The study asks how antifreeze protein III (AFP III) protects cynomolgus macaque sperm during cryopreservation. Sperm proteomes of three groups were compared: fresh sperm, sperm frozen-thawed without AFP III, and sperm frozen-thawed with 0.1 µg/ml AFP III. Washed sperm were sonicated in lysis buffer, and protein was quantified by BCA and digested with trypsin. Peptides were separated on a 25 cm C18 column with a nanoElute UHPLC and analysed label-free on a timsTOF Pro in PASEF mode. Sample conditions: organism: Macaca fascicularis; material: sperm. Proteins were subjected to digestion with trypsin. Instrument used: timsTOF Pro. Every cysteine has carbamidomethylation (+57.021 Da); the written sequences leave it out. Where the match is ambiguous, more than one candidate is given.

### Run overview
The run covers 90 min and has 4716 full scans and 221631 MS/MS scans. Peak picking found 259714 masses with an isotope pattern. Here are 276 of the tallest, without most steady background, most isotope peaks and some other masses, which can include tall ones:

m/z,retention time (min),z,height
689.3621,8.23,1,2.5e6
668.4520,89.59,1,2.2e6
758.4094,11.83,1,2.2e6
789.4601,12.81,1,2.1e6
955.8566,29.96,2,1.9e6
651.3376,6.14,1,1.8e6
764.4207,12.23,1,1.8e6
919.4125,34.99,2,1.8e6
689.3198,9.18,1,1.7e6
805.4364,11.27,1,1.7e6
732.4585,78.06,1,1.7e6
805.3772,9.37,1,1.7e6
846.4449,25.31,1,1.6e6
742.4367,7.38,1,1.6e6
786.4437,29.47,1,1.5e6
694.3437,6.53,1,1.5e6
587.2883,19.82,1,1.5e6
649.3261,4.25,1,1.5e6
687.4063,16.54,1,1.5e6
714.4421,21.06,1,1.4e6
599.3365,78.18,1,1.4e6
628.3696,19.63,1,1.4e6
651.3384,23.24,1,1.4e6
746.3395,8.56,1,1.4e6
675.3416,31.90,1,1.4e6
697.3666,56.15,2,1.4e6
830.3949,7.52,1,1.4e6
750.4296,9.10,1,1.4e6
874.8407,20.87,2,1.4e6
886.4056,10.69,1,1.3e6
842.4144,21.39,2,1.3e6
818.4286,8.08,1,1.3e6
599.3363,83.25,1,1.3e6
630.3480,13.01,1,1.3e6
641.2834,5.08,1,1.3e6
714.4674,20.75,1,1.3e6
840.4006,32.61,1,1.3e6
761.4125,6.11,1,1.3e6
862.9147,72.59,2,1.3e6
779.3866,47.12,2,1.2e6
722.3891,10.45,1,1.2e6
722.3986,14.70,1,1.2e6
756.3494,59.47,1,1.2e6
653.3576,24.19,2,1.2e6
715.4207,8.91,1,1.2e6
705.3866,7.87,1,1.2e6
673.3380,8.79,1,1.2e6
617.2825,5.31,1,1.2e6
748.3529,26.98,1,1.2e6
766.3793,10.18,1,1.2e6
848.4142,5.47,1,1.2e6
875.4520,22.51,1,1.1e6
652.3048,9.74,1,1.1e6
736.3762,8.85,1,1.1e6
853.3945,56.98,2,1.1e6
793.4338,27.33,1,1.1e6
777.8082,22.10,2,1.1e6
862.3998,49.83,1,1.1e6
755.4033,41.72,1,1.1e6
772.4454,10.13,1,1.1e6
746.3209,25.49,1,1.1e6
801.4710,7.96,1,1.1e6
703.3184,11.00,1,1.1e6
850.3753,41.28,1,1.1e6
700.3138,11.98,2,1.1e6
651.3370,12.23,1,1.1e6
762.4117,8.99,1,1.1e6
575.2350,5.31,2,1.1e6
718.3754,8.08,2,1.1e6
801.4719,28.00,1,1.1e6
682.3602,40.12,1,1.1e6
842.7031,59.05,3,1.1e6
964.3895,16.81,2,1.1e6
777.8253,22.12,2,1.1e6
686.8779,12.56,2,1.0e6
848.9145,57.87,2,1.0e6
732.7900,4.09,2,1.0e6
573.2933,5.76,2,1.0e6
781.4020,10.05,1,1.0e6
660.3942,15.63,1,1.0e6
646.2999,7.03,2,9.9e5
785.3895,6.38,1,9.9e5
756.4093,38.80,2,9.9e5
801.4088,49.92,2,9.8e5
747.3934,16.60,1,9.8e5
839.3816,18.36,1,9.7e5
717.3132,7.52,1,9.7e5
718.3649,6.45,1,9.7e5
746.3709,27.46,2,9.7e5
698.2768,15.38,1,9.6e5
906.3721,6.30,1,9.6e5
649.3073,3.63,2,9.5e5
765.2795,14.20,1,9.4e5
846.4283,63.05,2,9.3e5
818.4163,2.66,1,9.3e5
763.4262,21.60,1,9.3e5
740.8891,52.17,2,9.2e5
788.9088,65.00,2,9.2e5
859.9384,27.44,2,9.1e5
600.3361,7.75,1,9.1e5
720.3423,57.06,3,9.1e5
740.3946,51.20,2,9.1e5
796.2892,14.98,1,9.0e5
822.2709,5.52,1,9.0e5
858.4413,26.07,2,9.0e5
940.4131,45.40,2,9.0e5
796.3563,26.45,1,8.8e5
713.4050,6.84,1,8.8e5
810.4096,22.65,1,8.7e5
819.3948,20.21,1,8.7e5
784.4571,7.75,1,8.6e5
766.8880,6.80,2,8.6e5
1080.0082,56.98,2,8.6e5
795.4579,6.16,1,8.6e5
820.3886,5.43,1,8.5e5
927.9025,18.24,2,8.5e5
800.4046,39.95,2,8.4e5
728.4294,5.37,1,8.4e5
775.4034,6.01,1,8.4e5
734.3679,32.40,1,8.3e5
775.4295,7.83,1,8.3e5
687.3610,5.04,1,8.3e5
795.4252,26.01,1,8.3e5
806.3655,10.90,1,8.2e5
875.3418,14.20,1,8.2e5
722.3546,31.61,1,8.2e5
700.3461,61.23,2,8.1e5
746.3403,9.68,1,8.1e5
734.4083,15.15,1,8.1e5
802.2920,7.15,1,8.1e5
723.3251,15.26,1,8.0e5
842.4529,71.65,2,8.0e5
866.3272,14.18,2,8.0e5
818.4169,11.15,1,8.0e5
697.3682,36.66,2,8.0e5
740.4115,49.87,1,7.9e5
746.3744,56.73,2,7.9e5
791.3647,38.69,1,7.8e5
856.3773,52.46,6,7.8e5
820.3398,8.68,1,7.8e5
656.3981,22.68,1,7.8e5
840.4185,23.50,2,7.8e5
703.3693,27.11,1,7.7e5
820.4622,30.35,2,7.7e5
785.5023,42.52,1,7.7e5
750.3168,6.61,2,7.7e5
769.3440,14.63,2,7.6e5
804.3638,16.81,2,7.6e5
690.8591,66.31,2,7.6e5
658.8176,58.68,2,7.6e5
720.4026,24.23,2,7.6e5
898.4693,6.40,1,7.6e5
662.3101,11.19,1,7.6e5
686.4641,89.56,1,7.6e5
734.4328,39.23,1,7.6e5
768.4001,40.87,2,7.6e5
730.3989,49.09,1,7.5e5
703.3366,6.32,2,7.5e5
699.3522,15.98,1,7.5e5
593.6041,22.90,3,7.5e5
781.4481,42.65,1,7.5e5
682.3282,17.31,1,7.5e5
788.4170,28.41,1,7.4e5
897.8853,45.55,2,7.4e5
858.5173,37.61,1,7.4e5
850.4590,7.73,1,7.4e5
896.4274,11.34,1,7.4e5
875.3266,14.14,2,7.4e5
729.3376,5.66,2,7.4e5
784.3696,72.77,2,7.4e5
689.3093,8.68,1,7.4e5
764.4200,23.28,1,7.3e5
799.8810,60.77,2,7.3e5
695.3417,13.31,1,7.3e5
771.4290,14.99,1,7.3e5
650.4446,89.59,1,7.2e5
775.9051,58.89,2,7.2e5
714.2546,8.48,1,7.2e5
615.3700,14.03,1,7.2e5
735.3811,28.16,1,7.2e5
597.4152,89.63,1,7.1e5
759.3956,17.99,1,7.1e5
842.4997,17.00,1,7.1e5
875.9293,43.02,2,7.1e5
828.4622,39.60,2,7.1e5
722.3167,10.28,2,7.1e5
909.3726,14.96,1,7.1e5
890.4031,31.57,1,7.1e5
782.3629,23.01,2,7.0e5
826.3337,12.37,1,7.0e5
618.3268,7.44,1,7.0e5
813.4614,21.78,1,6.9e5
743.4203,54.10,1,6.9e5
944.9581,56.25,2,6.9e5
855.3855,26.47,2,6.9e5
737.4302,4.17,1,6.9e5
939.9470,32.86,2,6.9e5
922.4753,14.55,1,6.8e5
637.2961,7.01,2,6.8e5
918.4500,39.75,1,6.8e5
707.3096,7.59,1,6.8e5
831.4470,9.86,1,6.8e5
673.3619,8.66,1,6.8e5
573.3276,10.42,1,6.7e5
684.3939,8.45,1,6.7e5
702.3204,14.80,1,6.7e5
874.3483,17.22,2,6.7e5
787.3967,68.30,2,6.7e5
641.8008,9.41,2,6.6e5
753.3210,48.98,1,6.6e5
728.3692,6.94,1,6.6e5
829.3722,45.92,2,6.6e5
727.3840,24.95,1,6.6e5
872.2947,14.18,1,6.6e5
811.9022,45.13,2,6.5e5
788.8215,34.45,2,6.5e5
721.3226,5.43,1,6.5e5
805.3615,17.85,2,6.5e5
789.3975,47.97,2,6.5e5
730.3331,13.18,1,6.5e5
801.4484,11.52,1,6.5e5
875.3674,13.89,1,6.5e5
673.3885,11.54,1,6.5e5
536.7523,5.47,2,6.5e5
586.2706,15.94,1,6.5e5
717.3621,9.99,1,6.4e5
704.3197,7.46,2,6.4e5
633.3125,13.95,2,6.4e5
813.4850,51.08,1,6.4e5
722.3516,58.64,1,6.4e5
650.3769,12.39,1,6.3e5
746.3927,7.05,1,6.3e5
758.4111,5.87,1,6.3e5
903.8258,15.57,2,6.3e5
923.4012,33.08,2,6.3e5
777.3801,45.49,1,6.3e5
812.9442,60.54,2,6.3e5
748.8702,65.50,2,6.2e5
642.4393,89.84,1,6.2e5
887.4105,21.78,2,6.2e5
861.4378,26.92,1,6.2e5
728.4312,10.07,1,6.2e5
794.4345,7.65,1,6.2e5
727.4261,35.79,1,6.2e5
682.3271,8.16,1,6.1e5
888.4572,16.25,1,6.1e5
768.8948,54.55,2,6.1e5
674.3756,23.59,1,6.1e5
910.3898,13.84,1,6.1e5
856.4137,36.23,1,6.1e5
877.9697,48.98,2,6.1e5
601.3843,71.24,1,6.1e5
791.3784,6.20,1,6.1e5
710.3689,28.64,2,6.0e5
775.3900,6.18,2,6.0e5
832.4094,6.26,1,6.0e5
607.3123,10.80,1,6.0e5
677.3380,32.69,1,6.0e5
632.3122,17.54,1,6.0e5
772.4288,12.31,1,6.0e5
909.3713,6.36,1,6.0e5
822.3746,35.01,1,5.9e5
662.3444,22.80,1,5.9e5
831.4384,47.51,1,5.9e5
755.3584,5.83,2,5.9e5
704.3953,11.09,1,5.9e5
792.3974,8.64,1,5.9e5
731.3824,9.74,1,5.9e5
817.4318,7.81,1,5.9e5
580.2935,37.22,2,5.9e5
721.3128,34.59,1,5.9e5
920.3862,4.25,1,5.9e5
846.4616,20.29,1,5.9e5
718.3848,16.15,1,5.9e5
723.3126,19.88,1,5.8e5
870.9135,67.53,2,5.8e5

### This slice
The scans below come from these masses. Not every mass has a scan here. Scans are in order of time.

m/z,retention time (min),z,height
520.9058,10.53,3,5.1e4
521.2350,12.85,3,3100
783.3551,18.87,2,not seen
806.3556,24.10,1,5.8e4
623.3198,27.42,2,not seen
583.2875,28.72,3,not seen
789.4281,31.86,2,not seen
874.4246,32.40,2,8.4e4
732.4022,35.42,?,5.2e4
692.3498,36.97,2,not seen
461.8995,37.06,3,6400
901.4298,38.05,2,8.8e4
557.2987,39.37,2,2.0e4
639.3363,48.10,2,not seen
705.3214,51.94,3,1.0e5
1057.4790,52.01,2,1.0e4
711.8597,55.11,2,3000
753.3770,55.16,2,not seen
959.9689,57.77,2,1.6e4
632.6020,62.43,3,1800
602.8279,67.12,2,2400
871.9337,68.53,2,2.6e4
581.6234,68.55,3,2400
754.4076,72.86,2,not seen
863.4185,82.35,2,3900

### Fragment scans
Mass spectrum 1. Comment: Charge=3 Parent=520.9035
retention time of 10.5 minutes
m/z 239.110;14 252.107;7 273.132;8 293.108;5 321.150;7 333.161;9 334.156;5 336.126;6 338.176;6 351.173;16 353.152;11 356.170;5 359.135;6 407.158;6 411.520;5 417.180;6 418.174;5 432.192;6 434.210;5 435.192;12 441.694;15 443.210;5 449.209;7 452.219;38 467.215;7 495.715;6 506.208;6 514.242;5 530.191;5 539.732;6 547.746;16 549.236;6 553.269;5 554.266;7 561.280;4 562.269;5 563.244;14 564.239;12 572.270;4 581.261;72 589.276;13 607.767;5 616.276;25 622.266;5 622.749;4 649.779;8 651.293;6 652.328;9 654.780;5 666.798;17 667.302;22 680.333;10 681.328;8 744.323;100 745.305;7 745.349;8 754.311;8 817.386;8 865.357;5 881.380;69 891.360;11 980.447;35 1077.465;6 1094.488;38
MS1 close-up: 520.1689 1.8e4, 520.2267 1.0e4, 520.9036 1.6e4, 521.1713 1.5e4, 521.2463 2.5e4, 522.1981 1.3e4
Peptide: DITHNVHYENYR, very strong, 99%
Ions assigned: 338.176: y(2); 452.219: y(3); 744.323: y(5); 881.380: y(6); 1094.488: y(8); 547.746: y(8)++; 616.276: y(9)++; 666.798: y(10)++; 467.215: b(4); 581.261: b(5); 680.333: b(6); 817.386: b(7); 980.447: b(8); 321.150: y(2)-NH3; 434.210: y(3)-H2O; 435.192: y(3)-NH3; 432.192: y(6)-H2O++; 1077.465: y(8)-NH3; 607.767: y(9)-NH3++; 449.209: b(4)-H2O; 564.239: b(5)-NH3; 553.269: a(5); 239.110: int. TH; 252.107: int. HN; 293.108: int. YE; 351.173: int. HNV; 353.152: int. THN; 667.302: y(10)++ iso1

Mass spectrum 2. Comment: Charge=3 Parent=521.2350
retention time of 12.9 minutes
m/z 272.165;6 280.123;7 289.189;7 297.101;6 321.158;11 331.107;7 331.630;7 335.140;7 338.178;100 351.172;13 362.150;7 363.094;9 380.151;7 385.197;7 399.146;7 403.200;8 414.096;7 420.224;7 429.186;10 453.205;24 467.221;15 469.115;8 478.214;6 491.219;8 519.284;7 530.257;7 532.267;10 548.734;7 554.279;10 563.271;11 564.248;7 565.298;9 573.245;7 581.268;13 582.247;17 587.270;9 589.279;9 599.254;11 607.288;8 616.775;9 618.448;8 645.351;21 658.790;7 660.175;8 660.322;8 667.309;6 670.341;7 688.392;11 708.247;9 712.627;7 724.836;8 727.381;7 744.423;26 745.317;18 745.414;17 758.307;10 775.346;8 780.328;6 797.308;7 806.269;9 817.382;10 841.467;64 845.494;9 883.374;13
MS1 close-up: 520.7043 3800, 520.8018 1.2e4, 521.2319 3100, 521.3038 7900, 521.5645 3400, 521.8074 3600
Against scan 1, this peptide measures about 0.99 Da heavier. Shared peaks include that scan's b(4), b(5), b(7) and y(2). Shifted by that mass, divided by the ion's charge: scan 1's y(3) to 453.205, y(5) to 745.317, y(9)++ to 616.775, y(10)++ to 667.309.
Peptide: DITHNVHYEN(deam)YR, very strong, 99%
Ions assigned: 338.178: y(2); 453.205: y(3); 582.247: y(4); 745.317: y(5); 491.219: y(7)++; 616.775: y(9)++; 667.309: y(10)++; 467.221: b(4); 581.268: b(5); 817.382: b(7); 321.158: y(2)-NH3; 658.790: y(10)-NH3++; 564.248: b(5)-NH3; 351.172: int. HNV

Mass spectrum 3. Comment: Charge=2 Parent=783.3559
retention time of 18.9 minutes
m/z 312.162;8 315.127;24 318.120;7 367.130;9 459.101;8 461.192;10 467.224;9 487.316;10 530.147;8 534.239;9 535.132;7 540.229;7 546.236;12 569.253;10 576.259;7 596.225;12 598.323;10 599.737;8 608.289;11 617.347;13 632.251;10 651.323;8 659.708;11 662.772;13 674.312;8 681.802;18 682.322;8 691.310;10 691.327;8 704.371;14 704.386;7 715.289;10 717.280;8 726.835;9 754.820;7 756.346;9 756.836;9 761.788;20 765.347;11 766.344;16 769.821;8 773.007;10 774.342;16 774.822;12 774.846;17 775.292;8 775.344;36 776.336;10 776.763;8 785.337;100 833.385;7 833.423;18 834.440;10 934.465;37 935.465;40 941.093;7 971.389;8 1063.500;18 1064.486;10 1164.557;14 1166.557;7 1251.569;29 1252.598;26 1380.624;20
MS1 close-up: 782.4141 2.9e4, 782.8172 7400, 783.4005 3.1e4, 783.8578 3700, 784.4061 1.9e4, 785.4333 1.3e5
Peptide: NAESTETESDLELK, very strong, 99%
Ions assigned: 617.347: y(5); 704.386: y(6); 833.423: y(7); 934.465: y(8); 1063.500: y(9); 1164.557: y(10); 1251.569: y(11); 1380.624: y(12); 315.127: b(3); 632.251: b(6); 681.802: y(12)-H2O++; 715.289: b(7)-H2O; 774.342: prec-H2O++; 774.846: prec-NH3++; 935.465: y(8) iso1

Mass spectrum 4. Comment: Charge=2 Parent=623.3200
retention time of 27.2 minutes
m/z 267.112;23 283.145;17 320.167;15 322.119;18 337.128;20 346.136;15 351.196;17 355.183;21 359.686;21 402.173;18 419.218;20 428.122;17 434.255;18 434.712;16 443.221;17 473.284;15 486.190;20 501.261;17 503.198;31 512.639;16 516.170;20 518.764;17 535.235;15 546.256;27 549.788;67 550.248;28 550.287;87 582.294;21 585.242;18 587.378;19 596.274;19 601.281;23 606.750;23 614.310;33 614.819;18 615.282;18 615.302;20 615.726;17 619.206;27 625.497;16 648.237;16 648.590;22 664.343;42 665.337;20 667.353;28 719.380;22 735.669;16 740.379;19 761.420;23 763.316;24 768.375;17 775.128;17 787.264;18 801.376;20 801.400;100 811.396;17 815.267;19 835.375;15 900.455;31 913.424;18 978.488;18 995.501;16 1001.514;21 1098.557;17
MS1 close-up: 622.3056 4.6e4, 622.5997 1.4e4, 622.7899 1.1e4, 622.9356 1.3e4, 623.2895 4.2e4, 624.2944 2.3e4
Peptide: FPTVHTETVSK, very strong, 99%
Ions assigned: 434.255: y(4); 664.343: y(6); 801.400: y(7); 1001.514: y(9); 501.261: y(9)++; 1098.557: y(10); 549.788: y(10)++; 582.294: b(5); 913.424: b(8); 665.337: b(6)-H2O; 614.310: prec-H2O++; 550.287: y(10)++ iso1

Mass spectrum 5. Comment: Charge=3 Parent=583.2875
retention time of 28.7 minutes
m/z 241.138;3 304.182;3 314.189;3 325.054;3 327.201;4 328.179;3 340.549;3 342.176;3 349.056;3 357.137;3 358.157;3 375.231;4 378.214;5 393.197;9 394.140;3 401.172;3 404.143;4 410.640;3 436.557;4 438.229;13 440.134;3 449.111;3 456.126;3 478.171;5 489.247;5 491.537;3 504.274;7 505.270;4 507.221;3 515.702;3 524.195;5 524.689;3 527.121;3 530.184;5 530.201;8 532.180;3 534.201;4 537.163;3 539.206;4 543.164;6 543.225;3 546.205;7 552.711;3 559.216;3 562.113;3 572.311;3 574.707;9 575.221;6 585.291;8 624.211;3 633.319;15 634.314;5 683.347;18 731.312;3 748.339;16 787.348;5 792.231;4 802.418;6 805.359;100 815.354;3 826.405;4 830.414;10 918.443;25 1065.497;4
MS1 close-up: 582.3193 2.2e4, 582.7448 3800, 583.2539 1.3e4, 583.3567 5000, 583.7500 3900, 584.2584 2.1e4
Peptide: PTKPMQFLGDEETVR, very strong, 99%
Ions assigned: 375.231: y(3); 504.274: y(4); 633.319: y(5); 748.339: y(6); 805.359: y(7); 918.443: y(8); 327.201: b(3); 683.347: b(6); 342.176: b(6)++; 830.414: b(7); 731.312: y(6)-NH3; 787.348: y(7)-H2O; 802.418: a(7)

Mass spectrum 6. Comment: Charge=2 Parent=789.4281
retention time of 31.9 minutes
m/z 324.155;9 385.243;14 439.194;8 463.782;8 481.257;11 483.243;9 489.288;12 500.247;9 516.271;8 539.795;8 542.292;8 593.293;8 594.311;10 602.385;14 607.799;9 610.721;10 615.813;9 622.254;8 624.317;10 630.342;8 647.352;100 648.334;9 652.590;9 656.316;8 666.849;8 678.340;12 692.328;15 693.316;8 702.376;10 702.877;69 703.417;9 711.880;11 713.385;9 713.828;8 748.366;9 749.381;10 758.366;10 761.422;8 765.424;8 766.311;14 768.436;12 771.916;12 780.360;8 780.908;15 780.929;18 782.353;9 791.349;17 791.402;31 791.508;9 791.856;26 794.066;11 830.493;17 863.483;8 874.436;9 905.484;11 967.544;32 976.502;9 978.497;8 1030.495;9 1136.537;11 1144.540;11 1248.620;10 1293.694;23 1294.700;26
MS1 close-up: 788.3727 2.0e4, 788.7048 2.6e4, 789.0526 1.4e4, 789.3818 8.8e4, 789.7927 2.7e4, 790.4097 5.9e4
Peptide: GVQPTQHLDISALAK, strong, 90%
Ions assigned: 602.385: y(6); 830.493: y(8); 967.544: y(9); 1293.694: y(12); 647.352: y(12)++; 483.243: b(5); 748.366: b(7); 976.502: b(9); 624.317: b(12)++; 385.243: y(4)-NH3; 539.795: y(10)-NH3++; 702.376: y(13)-H2O++; 702.877: y(13)-NH3++; 593.293: b(6)-H2O; 615.813: b(12)-NH3++; 780.929: prec-NH3++; 692.328: int. PTQHLD; 1294.700: y(12) iso1

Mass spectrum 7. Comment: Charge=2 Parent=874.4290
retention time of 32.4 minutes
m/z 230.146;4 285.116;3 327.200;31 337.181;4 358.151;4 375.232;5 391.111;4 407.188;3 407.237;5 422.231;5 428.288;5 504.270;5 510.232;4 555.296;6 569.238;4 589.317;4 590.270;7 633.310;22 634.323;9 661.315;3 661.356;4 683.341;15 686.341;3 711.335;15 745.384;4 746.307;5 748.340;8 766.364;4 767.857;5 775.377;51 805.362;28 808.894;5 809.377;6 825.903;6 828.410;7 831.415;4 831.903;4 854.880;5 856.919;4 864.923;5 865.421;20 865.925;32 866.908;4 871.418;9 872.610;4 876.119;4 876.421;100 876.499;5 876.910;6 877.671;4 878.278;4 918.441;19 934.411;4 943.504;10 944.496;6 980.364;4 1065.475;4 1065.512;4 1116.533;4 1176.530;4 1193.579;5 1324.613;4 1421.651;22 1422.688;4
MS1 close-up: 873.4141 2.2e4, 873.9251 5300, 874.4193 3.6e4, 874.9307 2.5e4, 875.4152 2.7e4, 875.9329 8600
The same neutral mass as scan 5, at another charge, but 4 min later. The peaks in common include scan 5's b(3), b(6), y(3), y(4), y(5), y(6), y(7) and y(8).
Peptide: PTKPMQFLGDEETVR, very strong, 99%
Ions assigned: 375.232: y(3); 504.270: y(4); 633.310: y(5); 748.340: y(6); 805.362: y(7); 918.441: y(8); 1065.512: y(9); 1193.579: y(10); 1324.613: y(11); 1421.651: y(12); 711.335: y(12)++; 775.377: y(13)++; 825.903: y(14)++; 327.200: b(3); 555.296: b(5); 683.341: b(6); 943.504: b(8); 1176.530: y(10)-NH3; 766.364: y(13)-H2O++; 407.237: b(4)-NH3; 865.421: prec-H2O++; 865.925: prec-NH3++; 230.146: int. TK

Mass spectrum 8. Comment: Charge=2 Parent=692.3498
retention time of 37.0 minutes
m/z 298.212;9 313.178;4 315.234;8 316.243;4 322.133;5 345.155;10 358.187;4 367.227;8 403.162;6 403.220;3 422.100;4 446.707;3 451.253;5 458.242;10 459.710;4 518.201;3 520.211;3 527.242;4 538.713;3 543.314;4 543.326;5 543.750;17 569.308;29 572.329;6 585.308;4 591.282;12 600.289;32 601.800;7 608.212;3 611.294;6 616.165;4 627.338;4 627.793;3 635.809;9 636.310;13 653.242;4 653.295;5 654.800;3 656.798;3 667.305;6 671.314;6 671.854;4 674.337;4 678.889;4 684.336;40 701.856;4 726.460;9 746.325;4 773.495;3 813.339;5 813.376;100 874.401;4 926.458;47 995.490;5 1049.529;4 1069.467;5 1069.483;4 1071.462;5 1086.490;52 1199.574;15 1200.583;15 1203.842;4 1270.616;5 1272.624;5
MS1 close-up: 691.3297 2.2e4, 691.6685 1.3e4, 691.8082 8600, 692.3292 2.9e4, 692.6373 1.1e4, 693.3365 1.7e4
Peptide: IALCIEDGSIHR, very strong, 99%
Ions assigned: 569.308: y(5); 684.336: y(6); 813.376: y(7); 926.458: y(8); 1086.490: y(9); 543.750: y(9)++; 1199.574: y(10); 600.289: y(10)++; 1270.616: y(11); 635.809: y(11)++; 298.212: b(3); 458.242: b(4); 667.305: y(6)-NH3; 1069.467: y(9)-NH3; 591.282: y(10)-H2O++; 345.155: int. ALC; 403.162: int. CIE; 636.310: y(11)++ iso1; 1200.583: y(10) iso1

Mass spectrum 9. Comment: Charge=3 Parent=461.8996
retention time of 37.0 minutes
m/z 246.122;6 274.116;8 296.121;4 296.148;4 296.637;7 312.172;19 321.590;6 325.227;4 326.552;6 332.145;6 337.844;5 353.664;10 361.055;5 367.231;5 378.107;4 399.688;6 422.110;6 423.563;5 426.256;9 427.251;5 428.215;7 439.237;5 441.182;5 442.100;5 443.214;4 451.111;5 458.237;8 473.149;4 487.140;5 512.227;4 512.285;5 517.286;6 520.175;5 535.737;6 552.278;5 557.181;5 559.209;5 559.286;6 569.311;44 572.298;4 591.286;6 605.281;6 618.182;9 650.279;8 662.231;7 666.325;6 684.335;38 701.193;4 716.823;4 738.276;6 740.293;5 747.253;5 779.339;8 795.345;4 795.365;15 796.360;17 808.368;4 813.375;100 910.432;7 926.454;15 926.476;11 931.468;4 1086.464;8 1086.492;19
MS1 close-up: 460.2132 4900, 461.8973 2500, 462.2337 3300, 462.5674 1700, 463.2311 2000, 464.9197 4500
The same neutral mass as scan 8, at another charge and at about the same time. Shared peaks include scan 8's b(4), y(5), y(6), y(7), y(8) and y(9).
Peptide: IALCIEDGSIHR, very strong, 99%
Ions assigned: 312.172: y(2); 512.285: y(4); 569.311: y(5); 684.335: y(6); 813.375: y(7); 926.476: y(8); 1086.492: y(9); 458.237: b(4); 552.278: y(5)-NH3; 666.325: y(6)-H2O; 795.365: y(7)-H2O; 796.360: y(7)-NH3; 591.286: y(10)-H2O++

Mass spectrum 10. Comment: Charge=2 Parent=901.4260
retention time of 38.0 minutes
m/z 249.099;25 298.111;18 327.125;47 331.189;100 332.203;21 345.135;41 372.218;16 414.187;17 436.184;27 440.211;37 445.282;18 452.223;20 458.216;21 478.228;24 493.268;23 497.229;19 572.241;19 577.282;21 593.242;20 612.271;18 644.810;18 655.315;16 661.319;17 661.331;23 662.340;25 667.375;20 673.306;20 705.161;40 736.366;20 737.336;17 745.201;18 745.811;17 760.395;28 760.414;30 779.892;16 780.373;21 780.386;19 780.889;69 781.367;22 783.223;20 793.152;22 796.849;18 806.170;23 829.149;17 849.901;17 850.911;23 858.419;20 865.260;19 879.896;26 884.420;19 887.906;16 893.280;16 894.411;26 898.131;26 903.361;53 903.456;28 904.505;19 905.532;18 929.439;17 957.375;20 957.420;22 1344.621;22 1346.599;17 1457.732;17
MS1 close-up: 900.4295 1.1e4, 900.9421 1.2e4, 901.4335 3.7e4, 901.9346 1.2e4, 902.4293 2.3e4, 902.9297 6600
Peptide: NETLGGT(-h2o)CLNVGCIPSK, very weak, 35%
Ions assigned: 331.189: y(3); 661.331: y(6); 760.395: y(7); 1344.621: y(13); 1457.732: y(14); 779.892: y(15)++; 345.135: b(3); 458.216: b(4); 655.315: b(7); 327.125: b(3)-H2O; 440.211: b(4)-H2O; 497.229: b(5)-H2O; 780.386: y(15)++ iso1

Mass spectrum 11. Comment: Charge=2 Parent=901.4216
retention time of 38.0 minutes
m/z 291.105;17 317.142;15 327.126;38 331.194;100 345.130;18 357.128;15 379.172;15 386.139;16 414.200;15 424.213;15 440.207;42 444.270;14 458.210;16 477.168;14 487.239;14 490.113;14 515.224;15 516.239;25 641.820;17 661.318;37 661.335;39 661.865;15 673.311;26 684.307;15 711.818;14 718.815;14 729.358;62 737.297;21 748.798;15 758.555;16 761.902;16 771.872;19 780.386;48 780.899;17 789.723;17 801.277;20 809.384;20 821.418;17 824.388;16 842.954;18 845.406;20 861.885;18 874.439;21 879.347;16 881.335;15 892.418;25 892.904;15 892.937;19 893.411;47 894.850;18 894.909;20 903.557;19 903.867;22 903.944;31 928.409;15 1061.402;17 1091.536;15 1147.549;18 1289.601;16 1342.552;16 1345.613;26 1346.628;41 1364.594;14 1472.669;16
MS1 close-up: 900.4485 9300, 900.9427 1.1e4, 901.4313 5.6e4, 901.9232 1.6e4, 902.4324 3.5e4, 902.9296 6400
Peptide: NETLGGT(-h2o)CLNVGCIPSK, very weak, 25% / NET(-h2o)LGGTCLNVGCIPSK, very weak, 5%
Ions assigned under the best match: 331.194: y(3); 874.439: y(8); 1147.549: y(10); 729.358: y(14)++; 928.409: b(9); 327.126: b(3)-H2O; 440.207: b(4)-H2O; 317.142: a(3); 892.418: prec-H2O++; 892.904: prec-NH3++

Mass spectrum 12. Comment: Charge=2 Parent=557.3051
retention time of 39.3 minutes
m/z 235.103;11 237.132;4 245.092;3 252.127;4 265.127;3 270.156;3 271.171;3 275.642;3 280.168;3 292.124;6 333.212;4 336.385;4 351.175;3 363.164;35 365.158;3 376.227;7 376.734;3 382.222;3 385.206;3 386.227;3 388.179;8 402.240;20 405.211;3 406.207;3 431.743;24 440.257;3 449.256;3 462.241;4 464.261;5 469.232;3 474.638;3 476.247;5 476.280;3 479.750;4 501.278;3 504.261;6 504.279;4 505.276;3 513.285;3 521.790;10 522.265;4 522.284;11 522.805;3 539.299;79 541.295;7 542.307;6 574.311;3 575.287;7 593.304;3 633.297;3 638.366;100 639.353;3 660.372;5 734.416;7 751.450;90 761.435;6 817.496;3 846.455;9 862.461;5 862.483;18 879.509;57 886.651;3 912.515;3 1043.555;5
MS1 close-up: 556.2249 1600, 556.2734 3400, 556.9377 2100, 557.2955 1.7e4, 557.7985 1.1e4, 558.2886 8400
Peptide: AYQLVHNIR, very strong, 99%
Ions assigned: 402.240: y(3); 539.299: y(4); 270.156: y(4)++; 638.366: y(5); 751.450: y(6); 376.227: y(6)++; 879.509: y(7); 440.257: y(7)++; 521.790: y(8)++; 235.103: b(2); 363.164: b(3); 476.247: b(4); 271.171: y(2)-NH3; 522.284: y(4)-NH3; 734.416: y(6)-NH3; 862.483: y(7)-NH3; 431.743: y(7)-NH3++; 513.285: y(8)-NH3++; 237.132: int. VH; 292.124: int. YQ; 351.175: int. VHN; 405.211: int. YQL; 504.279: int. YQLV

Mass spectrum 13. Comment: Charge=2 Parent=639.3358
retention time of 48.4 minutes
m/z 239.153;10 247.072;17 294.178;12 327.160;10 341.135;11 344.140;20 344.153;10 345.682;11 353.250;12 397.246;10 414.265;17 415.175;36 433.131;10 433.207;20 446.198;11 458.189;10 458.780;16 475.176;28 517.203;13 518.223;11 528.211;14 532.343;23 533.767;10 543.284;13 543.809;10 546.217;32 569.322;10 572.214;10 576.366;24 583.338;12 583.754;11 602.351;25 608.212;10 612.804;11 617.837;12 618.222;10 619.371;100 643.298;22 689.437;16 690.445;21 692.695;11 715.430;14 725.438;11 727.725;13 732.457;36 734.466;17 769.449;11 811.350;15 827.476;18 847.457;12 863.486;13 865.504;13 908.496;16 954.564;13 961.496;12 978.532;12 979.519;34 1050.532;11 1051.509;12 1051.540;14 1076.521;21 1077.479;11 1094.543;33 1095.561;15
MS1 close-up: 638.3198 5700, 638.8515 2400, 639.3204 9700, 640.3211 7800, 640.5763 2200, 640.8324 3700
Peptide: ALDDMISTLK(carb)K, moderate, 65% / ALDDMISTLKK(carb), very weak, 25%
Ions assigned under the best match: 532.343: y(4); 619.371: y(5); 732.457: y(6); 863.486: y(7); 978.532: y(8); 415.175: b(4); 546.217: b(5); 414.265: y(3)-NH3; 602.351: y(5)-NH3; 715.430: y(6)-NH3; 961.496: y(8)-NH3; 1076.521: y(9)-NH3; 528.211: b(5)-H2O; 518.223: a(5); 344.140: int. LDD; 433.207: int. MIST

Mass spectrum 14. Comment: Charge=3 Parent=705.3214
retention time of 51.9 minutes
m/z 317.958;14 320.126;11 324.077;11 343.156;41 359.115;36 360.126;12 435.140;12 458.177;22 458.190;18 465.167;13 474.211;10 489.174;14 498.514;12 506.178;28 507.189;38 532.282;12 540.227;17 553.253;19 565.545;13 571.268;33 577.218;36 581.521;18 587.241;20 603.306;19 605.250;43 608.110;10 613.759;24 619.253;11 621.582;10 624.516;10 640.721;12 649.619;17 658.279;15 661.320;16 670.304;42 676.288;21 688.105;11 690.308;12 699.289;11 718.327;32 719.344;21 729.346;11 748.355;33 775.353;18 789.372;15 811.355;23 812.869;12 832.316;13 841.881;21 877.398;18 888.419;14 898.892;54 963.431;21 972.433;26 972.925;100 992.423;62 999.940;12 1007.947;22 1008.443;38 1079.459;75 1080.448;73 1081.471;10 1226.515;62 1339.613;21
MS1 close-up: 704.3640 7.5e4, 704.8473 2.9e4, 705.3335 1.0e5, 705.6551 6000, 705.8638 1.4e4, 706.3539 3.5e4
Peptide: VAFDGDAVLFSDESEHFTK, very strong, 99%
Ions assigned: 532.282: y(4); 661.320: y(5); 748.355: y(6); 877.398: y(7); 992.423: y(8); 1079.459: y(9); 540.227: y(9)++; 1226.515: y(10); 613.759: y(10)++; 1339.613: y(11); 670.304: y(11)++; 812.869: y(14)++; 898.892: y(16)++; 972.433: y(17)++; 1007.947: y(18)++; 605.250: b(6); 676.288: b(7); 775.353: b(8); 963.431: y(17)-H2O++; 587.241: b(6)-H2O; 658.279: b(7)-H2O; 343.156: int. GDAV; 359.115: int. DGDA; 1008.443: y(18)++ iso1

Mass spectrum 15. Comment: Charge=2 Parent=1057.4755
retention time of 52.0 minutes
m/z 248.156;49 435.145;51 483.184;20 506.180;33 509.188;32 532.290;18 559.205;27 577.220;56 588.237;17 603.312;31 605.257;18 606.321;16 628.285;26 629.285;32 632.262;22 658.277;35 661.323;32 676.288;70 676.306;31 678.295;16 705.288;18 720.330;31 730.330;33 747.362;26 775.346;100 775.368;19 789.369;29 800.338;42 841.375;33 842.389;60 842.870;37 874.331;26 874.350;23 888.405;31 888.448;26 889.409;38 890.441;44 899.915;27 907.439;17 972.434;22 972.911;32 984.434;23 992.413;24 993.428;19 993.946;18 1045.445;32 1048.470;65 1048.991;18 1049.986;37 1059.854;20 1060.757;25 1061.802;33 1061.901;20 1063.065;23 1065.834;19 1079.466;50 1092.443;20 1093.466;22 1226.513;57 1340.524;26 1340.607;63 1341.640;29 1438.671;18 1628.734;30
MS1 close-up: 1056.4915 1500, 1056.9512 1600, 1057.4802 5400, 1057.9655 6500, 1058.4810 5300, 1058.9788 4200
Same neutral mass as scan 14, at another charge and at about the same time. Shared peaks include that scan's b(7), b(8), y(4), y(5), y(8), y(9), y(10) and y(17)++.
Peptide: VAFDGDAVLFSDESEHFTK, very strong, 99%
Ions assigned: 248.156: y(2); 532.290: y(4); 661.323: y(5); 992.413: y(8); 1079.466: y(9); 1226.513: y(10); 1438.671: y(12); 841.375: y(15)++; 972.434: y(17)++; 605.257: b(6); 676.288: b(7); 775.368: b(8); 888.448: b(9); 984.434: b(18)++; 658.277: b(7)-H2O; 747.362: a(8); 1048.470: prec-H2O++; 1048.991: prec-NH3++; 483.184: int. ESEH

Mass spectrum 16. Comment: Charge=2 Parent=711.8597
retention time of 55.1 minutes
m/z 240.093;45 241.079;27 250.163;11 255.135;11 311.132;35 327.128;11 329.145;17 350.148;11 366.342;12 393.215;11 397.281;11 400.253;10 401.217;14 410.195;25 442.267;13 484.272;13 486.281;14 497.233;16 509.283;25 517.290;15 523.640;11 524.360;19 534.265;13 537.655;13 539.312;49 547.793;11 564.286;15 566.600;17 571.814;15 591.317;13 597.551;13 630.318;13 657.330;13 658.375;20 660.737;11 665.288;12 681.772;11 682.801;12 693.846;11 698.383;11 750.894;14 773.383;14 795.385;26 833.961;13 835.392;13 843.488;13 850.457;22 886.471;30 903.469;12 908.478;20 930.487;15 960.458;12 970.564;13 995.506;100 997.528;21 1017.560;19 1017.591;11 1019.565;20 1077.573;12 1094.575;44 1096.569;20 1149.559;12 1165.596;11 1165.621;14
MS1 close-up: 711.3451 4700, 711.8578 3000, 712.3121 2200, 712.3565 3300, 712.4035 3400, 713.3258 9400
Peptide: EQAVSLDYWLAK, strong, 90%
Ions assigned: 795.385: y(6); 908.478: y(7); 995.506: y(8); 1094.575: y(9); 547.793: y(9)++; 1165.621: y(10); 329.145: b(3); 240.093: b(2)-H2O; 241.079: b(2)-NH3; 311.132: b(3)-H2O; 410.195: b(4)-H2O; 497.233: b(5)-H2O; 534.265: int. YWLA

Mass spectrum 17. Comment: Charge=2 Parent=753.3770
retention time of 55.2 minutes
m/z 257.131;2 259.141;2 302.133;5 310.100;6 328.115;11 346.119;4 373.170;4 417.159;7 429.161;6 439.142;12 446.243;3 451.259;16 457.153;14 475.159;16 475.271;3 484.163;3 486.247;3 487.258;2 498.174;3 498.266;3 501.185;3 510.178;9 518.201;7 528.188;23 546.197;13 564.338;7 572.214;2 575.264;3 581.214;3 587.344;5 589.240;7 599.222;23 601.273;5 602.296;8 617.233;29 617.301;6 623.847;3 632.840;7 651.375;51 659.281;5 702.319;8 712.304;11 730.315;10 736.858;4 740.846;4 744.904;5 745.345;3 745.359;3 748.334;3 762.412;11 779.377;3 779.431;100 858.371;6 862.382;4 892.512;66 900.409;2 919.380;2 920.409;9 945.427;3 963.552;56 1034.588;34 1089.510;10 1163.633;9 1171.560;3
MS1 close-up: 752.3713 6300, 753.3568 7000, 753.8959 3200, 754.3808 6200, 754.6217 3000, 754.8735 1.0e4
Peptide: VGFIGLGNMGNPMAK, moderate, 75%
Ions assigned: 446.243: y(4); 617.301: y(6); 748.334: y(7); 862.382: y(8); 1089.510: y(11); 587.344: b(6)

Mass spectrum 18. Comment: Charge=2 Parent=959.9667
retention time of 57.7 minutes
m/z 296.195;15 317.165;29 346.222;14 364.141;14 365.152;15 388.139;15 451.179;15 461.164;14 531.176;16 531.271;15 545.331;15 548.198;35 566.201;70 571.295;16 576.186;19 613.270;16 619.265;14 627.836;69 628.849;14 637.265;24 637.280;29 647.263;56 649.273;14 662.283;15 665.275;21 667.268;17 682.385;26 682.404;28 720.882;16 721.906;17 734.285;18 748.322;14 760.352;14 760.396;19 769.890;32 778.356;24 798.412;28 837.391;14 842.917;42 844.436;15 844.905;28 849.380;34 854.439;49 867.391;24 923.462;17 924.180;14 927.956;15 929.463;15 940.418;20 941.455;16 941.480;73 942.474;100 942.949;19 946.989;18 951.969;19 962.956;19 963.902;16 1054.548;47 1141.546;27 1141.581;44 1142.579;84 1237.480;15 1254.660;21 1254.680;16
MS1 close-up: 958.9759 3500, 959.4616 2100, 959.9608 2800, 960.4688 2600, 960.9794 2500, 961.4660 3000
Peptide: SFEDSVISLSGDHSIIGR, very strong, 99%
Ions assigned: 545.331: y(5); 682.404: y(6); 854.439: y(8); 941.480: y(9); 1054.548: y(10); 1141.581: y(11); 571.295: y(11)++; 1254.680: y(12); 627.836: y(12)++; 720.882: y(14)++; 842.917: y(16)++; 364.141: b(3); 566.201: b(5); 665.275: b(6); 778.356: b(7); 923.462: y(9)-H2O; 769.890: y(15)-NH3++; 461.164: b(4)-H2O; 548.198: b(5)-H2O; 647.263: b(6)-H2O; 760.352: b(7)-H2O; 637.280: a(6)

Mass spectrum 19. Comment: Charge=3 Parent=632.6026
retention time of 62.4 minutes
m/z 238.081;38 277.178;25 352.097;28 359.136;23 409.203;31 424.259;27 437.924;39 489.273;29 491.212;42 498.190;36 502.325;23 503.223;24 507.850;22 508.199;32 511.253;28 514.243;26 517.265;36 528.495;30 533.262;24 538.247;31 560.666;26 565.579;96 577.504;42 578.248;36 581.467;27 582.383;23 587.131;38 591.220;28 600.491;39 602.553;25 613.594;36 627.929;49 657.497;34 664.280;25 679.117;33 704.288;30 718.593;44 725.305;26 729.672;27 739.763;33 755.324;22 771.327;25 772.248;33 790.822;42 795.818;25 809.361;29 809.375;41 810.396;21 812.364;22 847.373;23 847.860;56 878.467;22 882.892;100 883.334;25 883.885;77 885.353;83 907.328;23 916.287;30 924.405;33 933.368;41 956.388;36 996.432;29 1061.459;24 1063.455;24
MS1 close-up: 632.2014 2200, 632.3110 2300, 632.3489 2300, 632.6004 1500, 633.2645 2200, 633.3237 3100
Peptide: MALCDLMHDPECIYK, strong, 90%
Ions assigned: 809.375: y(6); 924.405: y(7); 1061.459: y(8); 790.822: y(12)++; 847.373: y(13)++; 882.892: y(14)++; 591.220: b(5)

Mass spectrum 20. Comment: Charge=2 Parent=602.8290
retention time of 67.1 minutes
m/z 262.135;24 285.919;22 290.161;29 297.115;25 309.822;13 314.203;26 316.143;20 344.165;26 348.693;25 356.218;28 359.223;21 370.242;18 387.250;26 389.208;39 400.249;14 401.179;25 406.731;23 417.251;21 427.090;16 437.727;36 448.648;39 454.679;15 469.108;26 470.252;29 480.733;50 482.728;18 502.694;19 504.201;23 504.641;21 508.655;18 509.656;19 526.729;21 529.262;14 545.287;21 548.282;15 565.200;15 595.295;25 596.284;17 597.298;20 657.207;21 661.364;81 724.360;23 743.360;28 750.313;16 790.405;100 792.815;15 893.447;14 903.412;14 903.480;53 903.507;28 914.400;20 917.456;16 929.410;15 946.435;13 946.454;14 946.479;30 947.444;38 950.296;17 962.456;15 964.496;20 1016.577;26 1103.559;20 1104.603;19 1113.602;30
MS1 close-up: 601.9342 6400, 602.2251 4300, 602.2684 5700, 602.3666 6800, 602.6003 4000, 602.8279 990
Peptide: TSLLELMIER, very strong, 99%
Ions assigned: 417.251: y(3); 548.282: y(4); 661.364: y(5); 790.405: y(6); 903.507: y(7); 1016.577: y(8)

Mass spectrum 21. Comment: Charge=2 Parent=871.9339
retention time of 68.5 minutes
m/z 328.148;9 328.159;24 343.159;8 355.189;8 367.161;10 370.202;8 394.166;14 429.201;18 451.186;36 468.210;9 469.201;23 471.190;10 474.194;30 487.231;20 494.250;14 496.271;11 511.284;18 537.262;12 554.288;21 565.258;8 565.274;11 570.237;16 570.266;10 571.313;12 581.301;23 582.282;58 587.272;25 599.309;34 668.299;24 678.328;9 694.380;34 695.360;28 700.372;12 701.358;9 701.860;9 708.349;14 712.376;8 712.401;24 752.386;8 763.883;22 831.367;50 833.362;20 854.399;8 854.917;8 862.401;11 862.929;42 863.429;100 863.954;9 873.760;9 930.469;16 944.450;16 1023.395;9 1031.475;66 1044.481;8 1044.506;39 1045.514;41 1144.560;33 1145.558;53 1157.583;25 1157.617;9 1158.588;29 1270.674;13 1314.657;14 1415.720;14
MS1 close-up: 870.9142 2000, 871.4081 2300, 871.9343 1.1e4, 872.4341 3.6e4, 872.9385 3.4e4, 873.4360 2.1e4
Peptide: QAQTGIISLYDCVFK, very strong, 99%
Ions assigned: 668.299: y(5); 831.367: y(6); 944.450: y(7); 1031.475: y(8); 1144.560: y(9); 1314.657: y(11); 1415.720: y(12); 708.349: y(12)++; 328.159: b(3); 429.201: b(4); 599.309: b(6); 712.401: b(7); 763.883: y(13)-NH3++; 468.210: b(5)-H2O; 469.201: b(5)-NH3; 581.301: b(6)-H2O; 582.282: b(6)-NH3; 694.380: b(7)-H2O; 695.360: b(7)-NH3; 571.313: a(6); 862.929: prec-H2O++; 863.429: prec-NH3++

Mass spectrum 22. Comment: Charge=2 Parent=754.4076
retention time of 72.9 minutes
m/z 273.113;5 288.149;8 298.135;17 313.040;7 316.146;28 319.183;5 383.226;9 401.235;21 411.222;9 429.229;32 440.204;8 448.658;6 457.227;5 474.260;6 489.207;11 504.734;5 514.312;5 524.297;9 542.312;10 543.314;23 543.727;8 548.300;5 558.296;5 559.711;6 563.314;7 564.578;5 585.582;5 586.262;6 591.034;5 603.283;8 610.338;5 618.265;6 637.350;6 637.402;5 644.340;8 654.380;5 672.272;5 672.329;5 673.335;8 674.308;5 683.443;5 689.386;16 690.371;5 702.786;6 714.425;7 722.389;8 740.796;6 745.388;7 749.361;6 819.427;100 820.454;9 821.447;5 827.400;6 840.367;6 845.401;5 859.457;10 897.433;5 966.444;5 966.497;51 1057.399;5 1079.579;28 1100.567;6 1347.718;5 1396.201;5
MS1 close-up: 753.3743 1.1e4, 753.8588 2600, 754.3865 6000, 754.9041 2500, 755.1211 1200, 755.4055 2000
Peptide: N(deam)SLLLFPNYNLAK, strong, 85%
Ions assigned: 819.427: y(7); 966.497: y(8); 1079.579: y(9); 316.146: b(3); 429.229: b(4); 542.312: b(5); 689.386: b(6); 298.135: b(3)-H2O; 411.222: b(4)-H2O; 524.297: b(5)-H2O; 288.149: a(3); 401.235: a(4); 745.388: prec-H2O++; 489.207: int. PNYN

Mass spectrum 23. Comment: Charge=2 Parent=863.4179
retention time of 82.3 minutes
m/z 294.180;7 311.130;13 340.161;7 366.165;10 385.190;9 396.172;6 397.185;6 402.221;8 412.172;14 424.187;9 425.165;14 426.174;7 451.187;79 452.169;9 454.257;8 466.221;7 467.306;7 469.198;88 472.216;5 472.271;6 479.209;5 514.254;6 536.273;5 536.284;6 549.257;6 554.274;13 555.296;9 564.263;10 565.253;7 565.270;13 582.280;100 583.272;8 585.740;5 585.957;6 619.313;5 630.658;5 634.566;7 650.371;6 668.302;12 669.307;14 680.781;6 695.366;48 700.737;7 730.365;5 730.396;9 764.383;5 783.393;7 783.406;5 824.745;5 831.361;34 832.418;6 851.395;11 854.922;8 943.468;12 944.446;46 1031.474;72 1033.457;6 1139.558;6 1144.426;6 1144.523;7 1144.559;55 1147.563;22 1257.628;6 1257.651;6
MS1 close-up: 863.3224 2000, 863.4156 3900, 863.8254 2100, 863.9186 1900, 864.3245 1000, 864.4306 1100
Relative to scan 21, this peptide measures about 17.03 Da lighter. Recurring here: scan 21's y(5), y(6), y(7), y(8) and y(9). Shifted by that mass: that scan's b(3) to 311.130, b(4) to 412.172, b(6) to 582.280, b(7) to 695.366.
Peptide: (pyro)-QAQTGIISLYDCVFK, very strong, 99%
Ions assigned: 294.180: y(2); 668.302: y(5); 831.361: y(6); 944.446: y(7); 1031.474: y(8); 1144.559: y(9); 1257.651: y(10); 311.130: b(3); 412.172: b(4); 469.198: b(5); 582.280: b(6); 695.366: b(7); 451.187: b(5)-H2O; 452.169: b(5)-NH3; 564.263: b(6)-H2O; 565.253: b(6)-NH3; 764.383: b(8)-H2O; 479.209: int. SLYD

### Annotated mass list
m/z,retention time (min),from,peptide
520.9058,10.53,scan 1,DITHNVHYENYR
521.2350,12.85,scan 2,DITHNVHYEN(deam)YR
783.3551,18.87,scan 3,NAESTETESDLELK
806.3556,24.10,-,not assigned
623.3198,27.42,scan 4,FPTVHTETVSK
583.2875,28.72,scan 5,PTKPMQFLGDEETVR
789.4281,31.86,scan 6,GVQPTQHLDISALAK
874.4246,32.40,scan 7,PTKPMQFLGDEETVR
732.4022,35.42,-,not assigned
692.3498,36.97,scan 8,IALCIEDGSIHR
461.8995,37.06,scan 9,IALCIEDGSIHR
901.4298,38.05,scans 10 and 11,NETLGGT(-h2o)CLNVGCIPSK (only a guess)
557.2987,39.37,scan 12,AYQLVHNIR
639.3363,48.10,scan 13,ALDDMISTLK(carb)K (site uncertain)
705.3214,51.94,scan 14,VAFDGDAVLFSDESEHFTK
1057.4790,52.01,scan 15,VAFDGDAVLFSDESEHFTK
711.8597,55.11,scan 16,EQAVSLDYWLAK
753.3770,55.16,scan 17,VGFIGLGNMGNPMAK (uncertain)
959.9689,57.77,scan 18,SFEDSVISLSGDHSIIGR
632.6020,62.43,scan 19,MALCDLMHDPECIYK
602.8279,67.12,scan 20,TSLLELMIER
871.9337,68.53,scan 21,QAQTGIISLYDCVFK
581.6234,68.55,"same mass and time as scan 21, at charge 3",QAQTGIISLYDCVFK
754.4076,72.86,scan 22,N(deam)SLLLFPNYNLAK
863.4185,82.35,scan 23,(pyro)-QAQTGIISLYDCVFK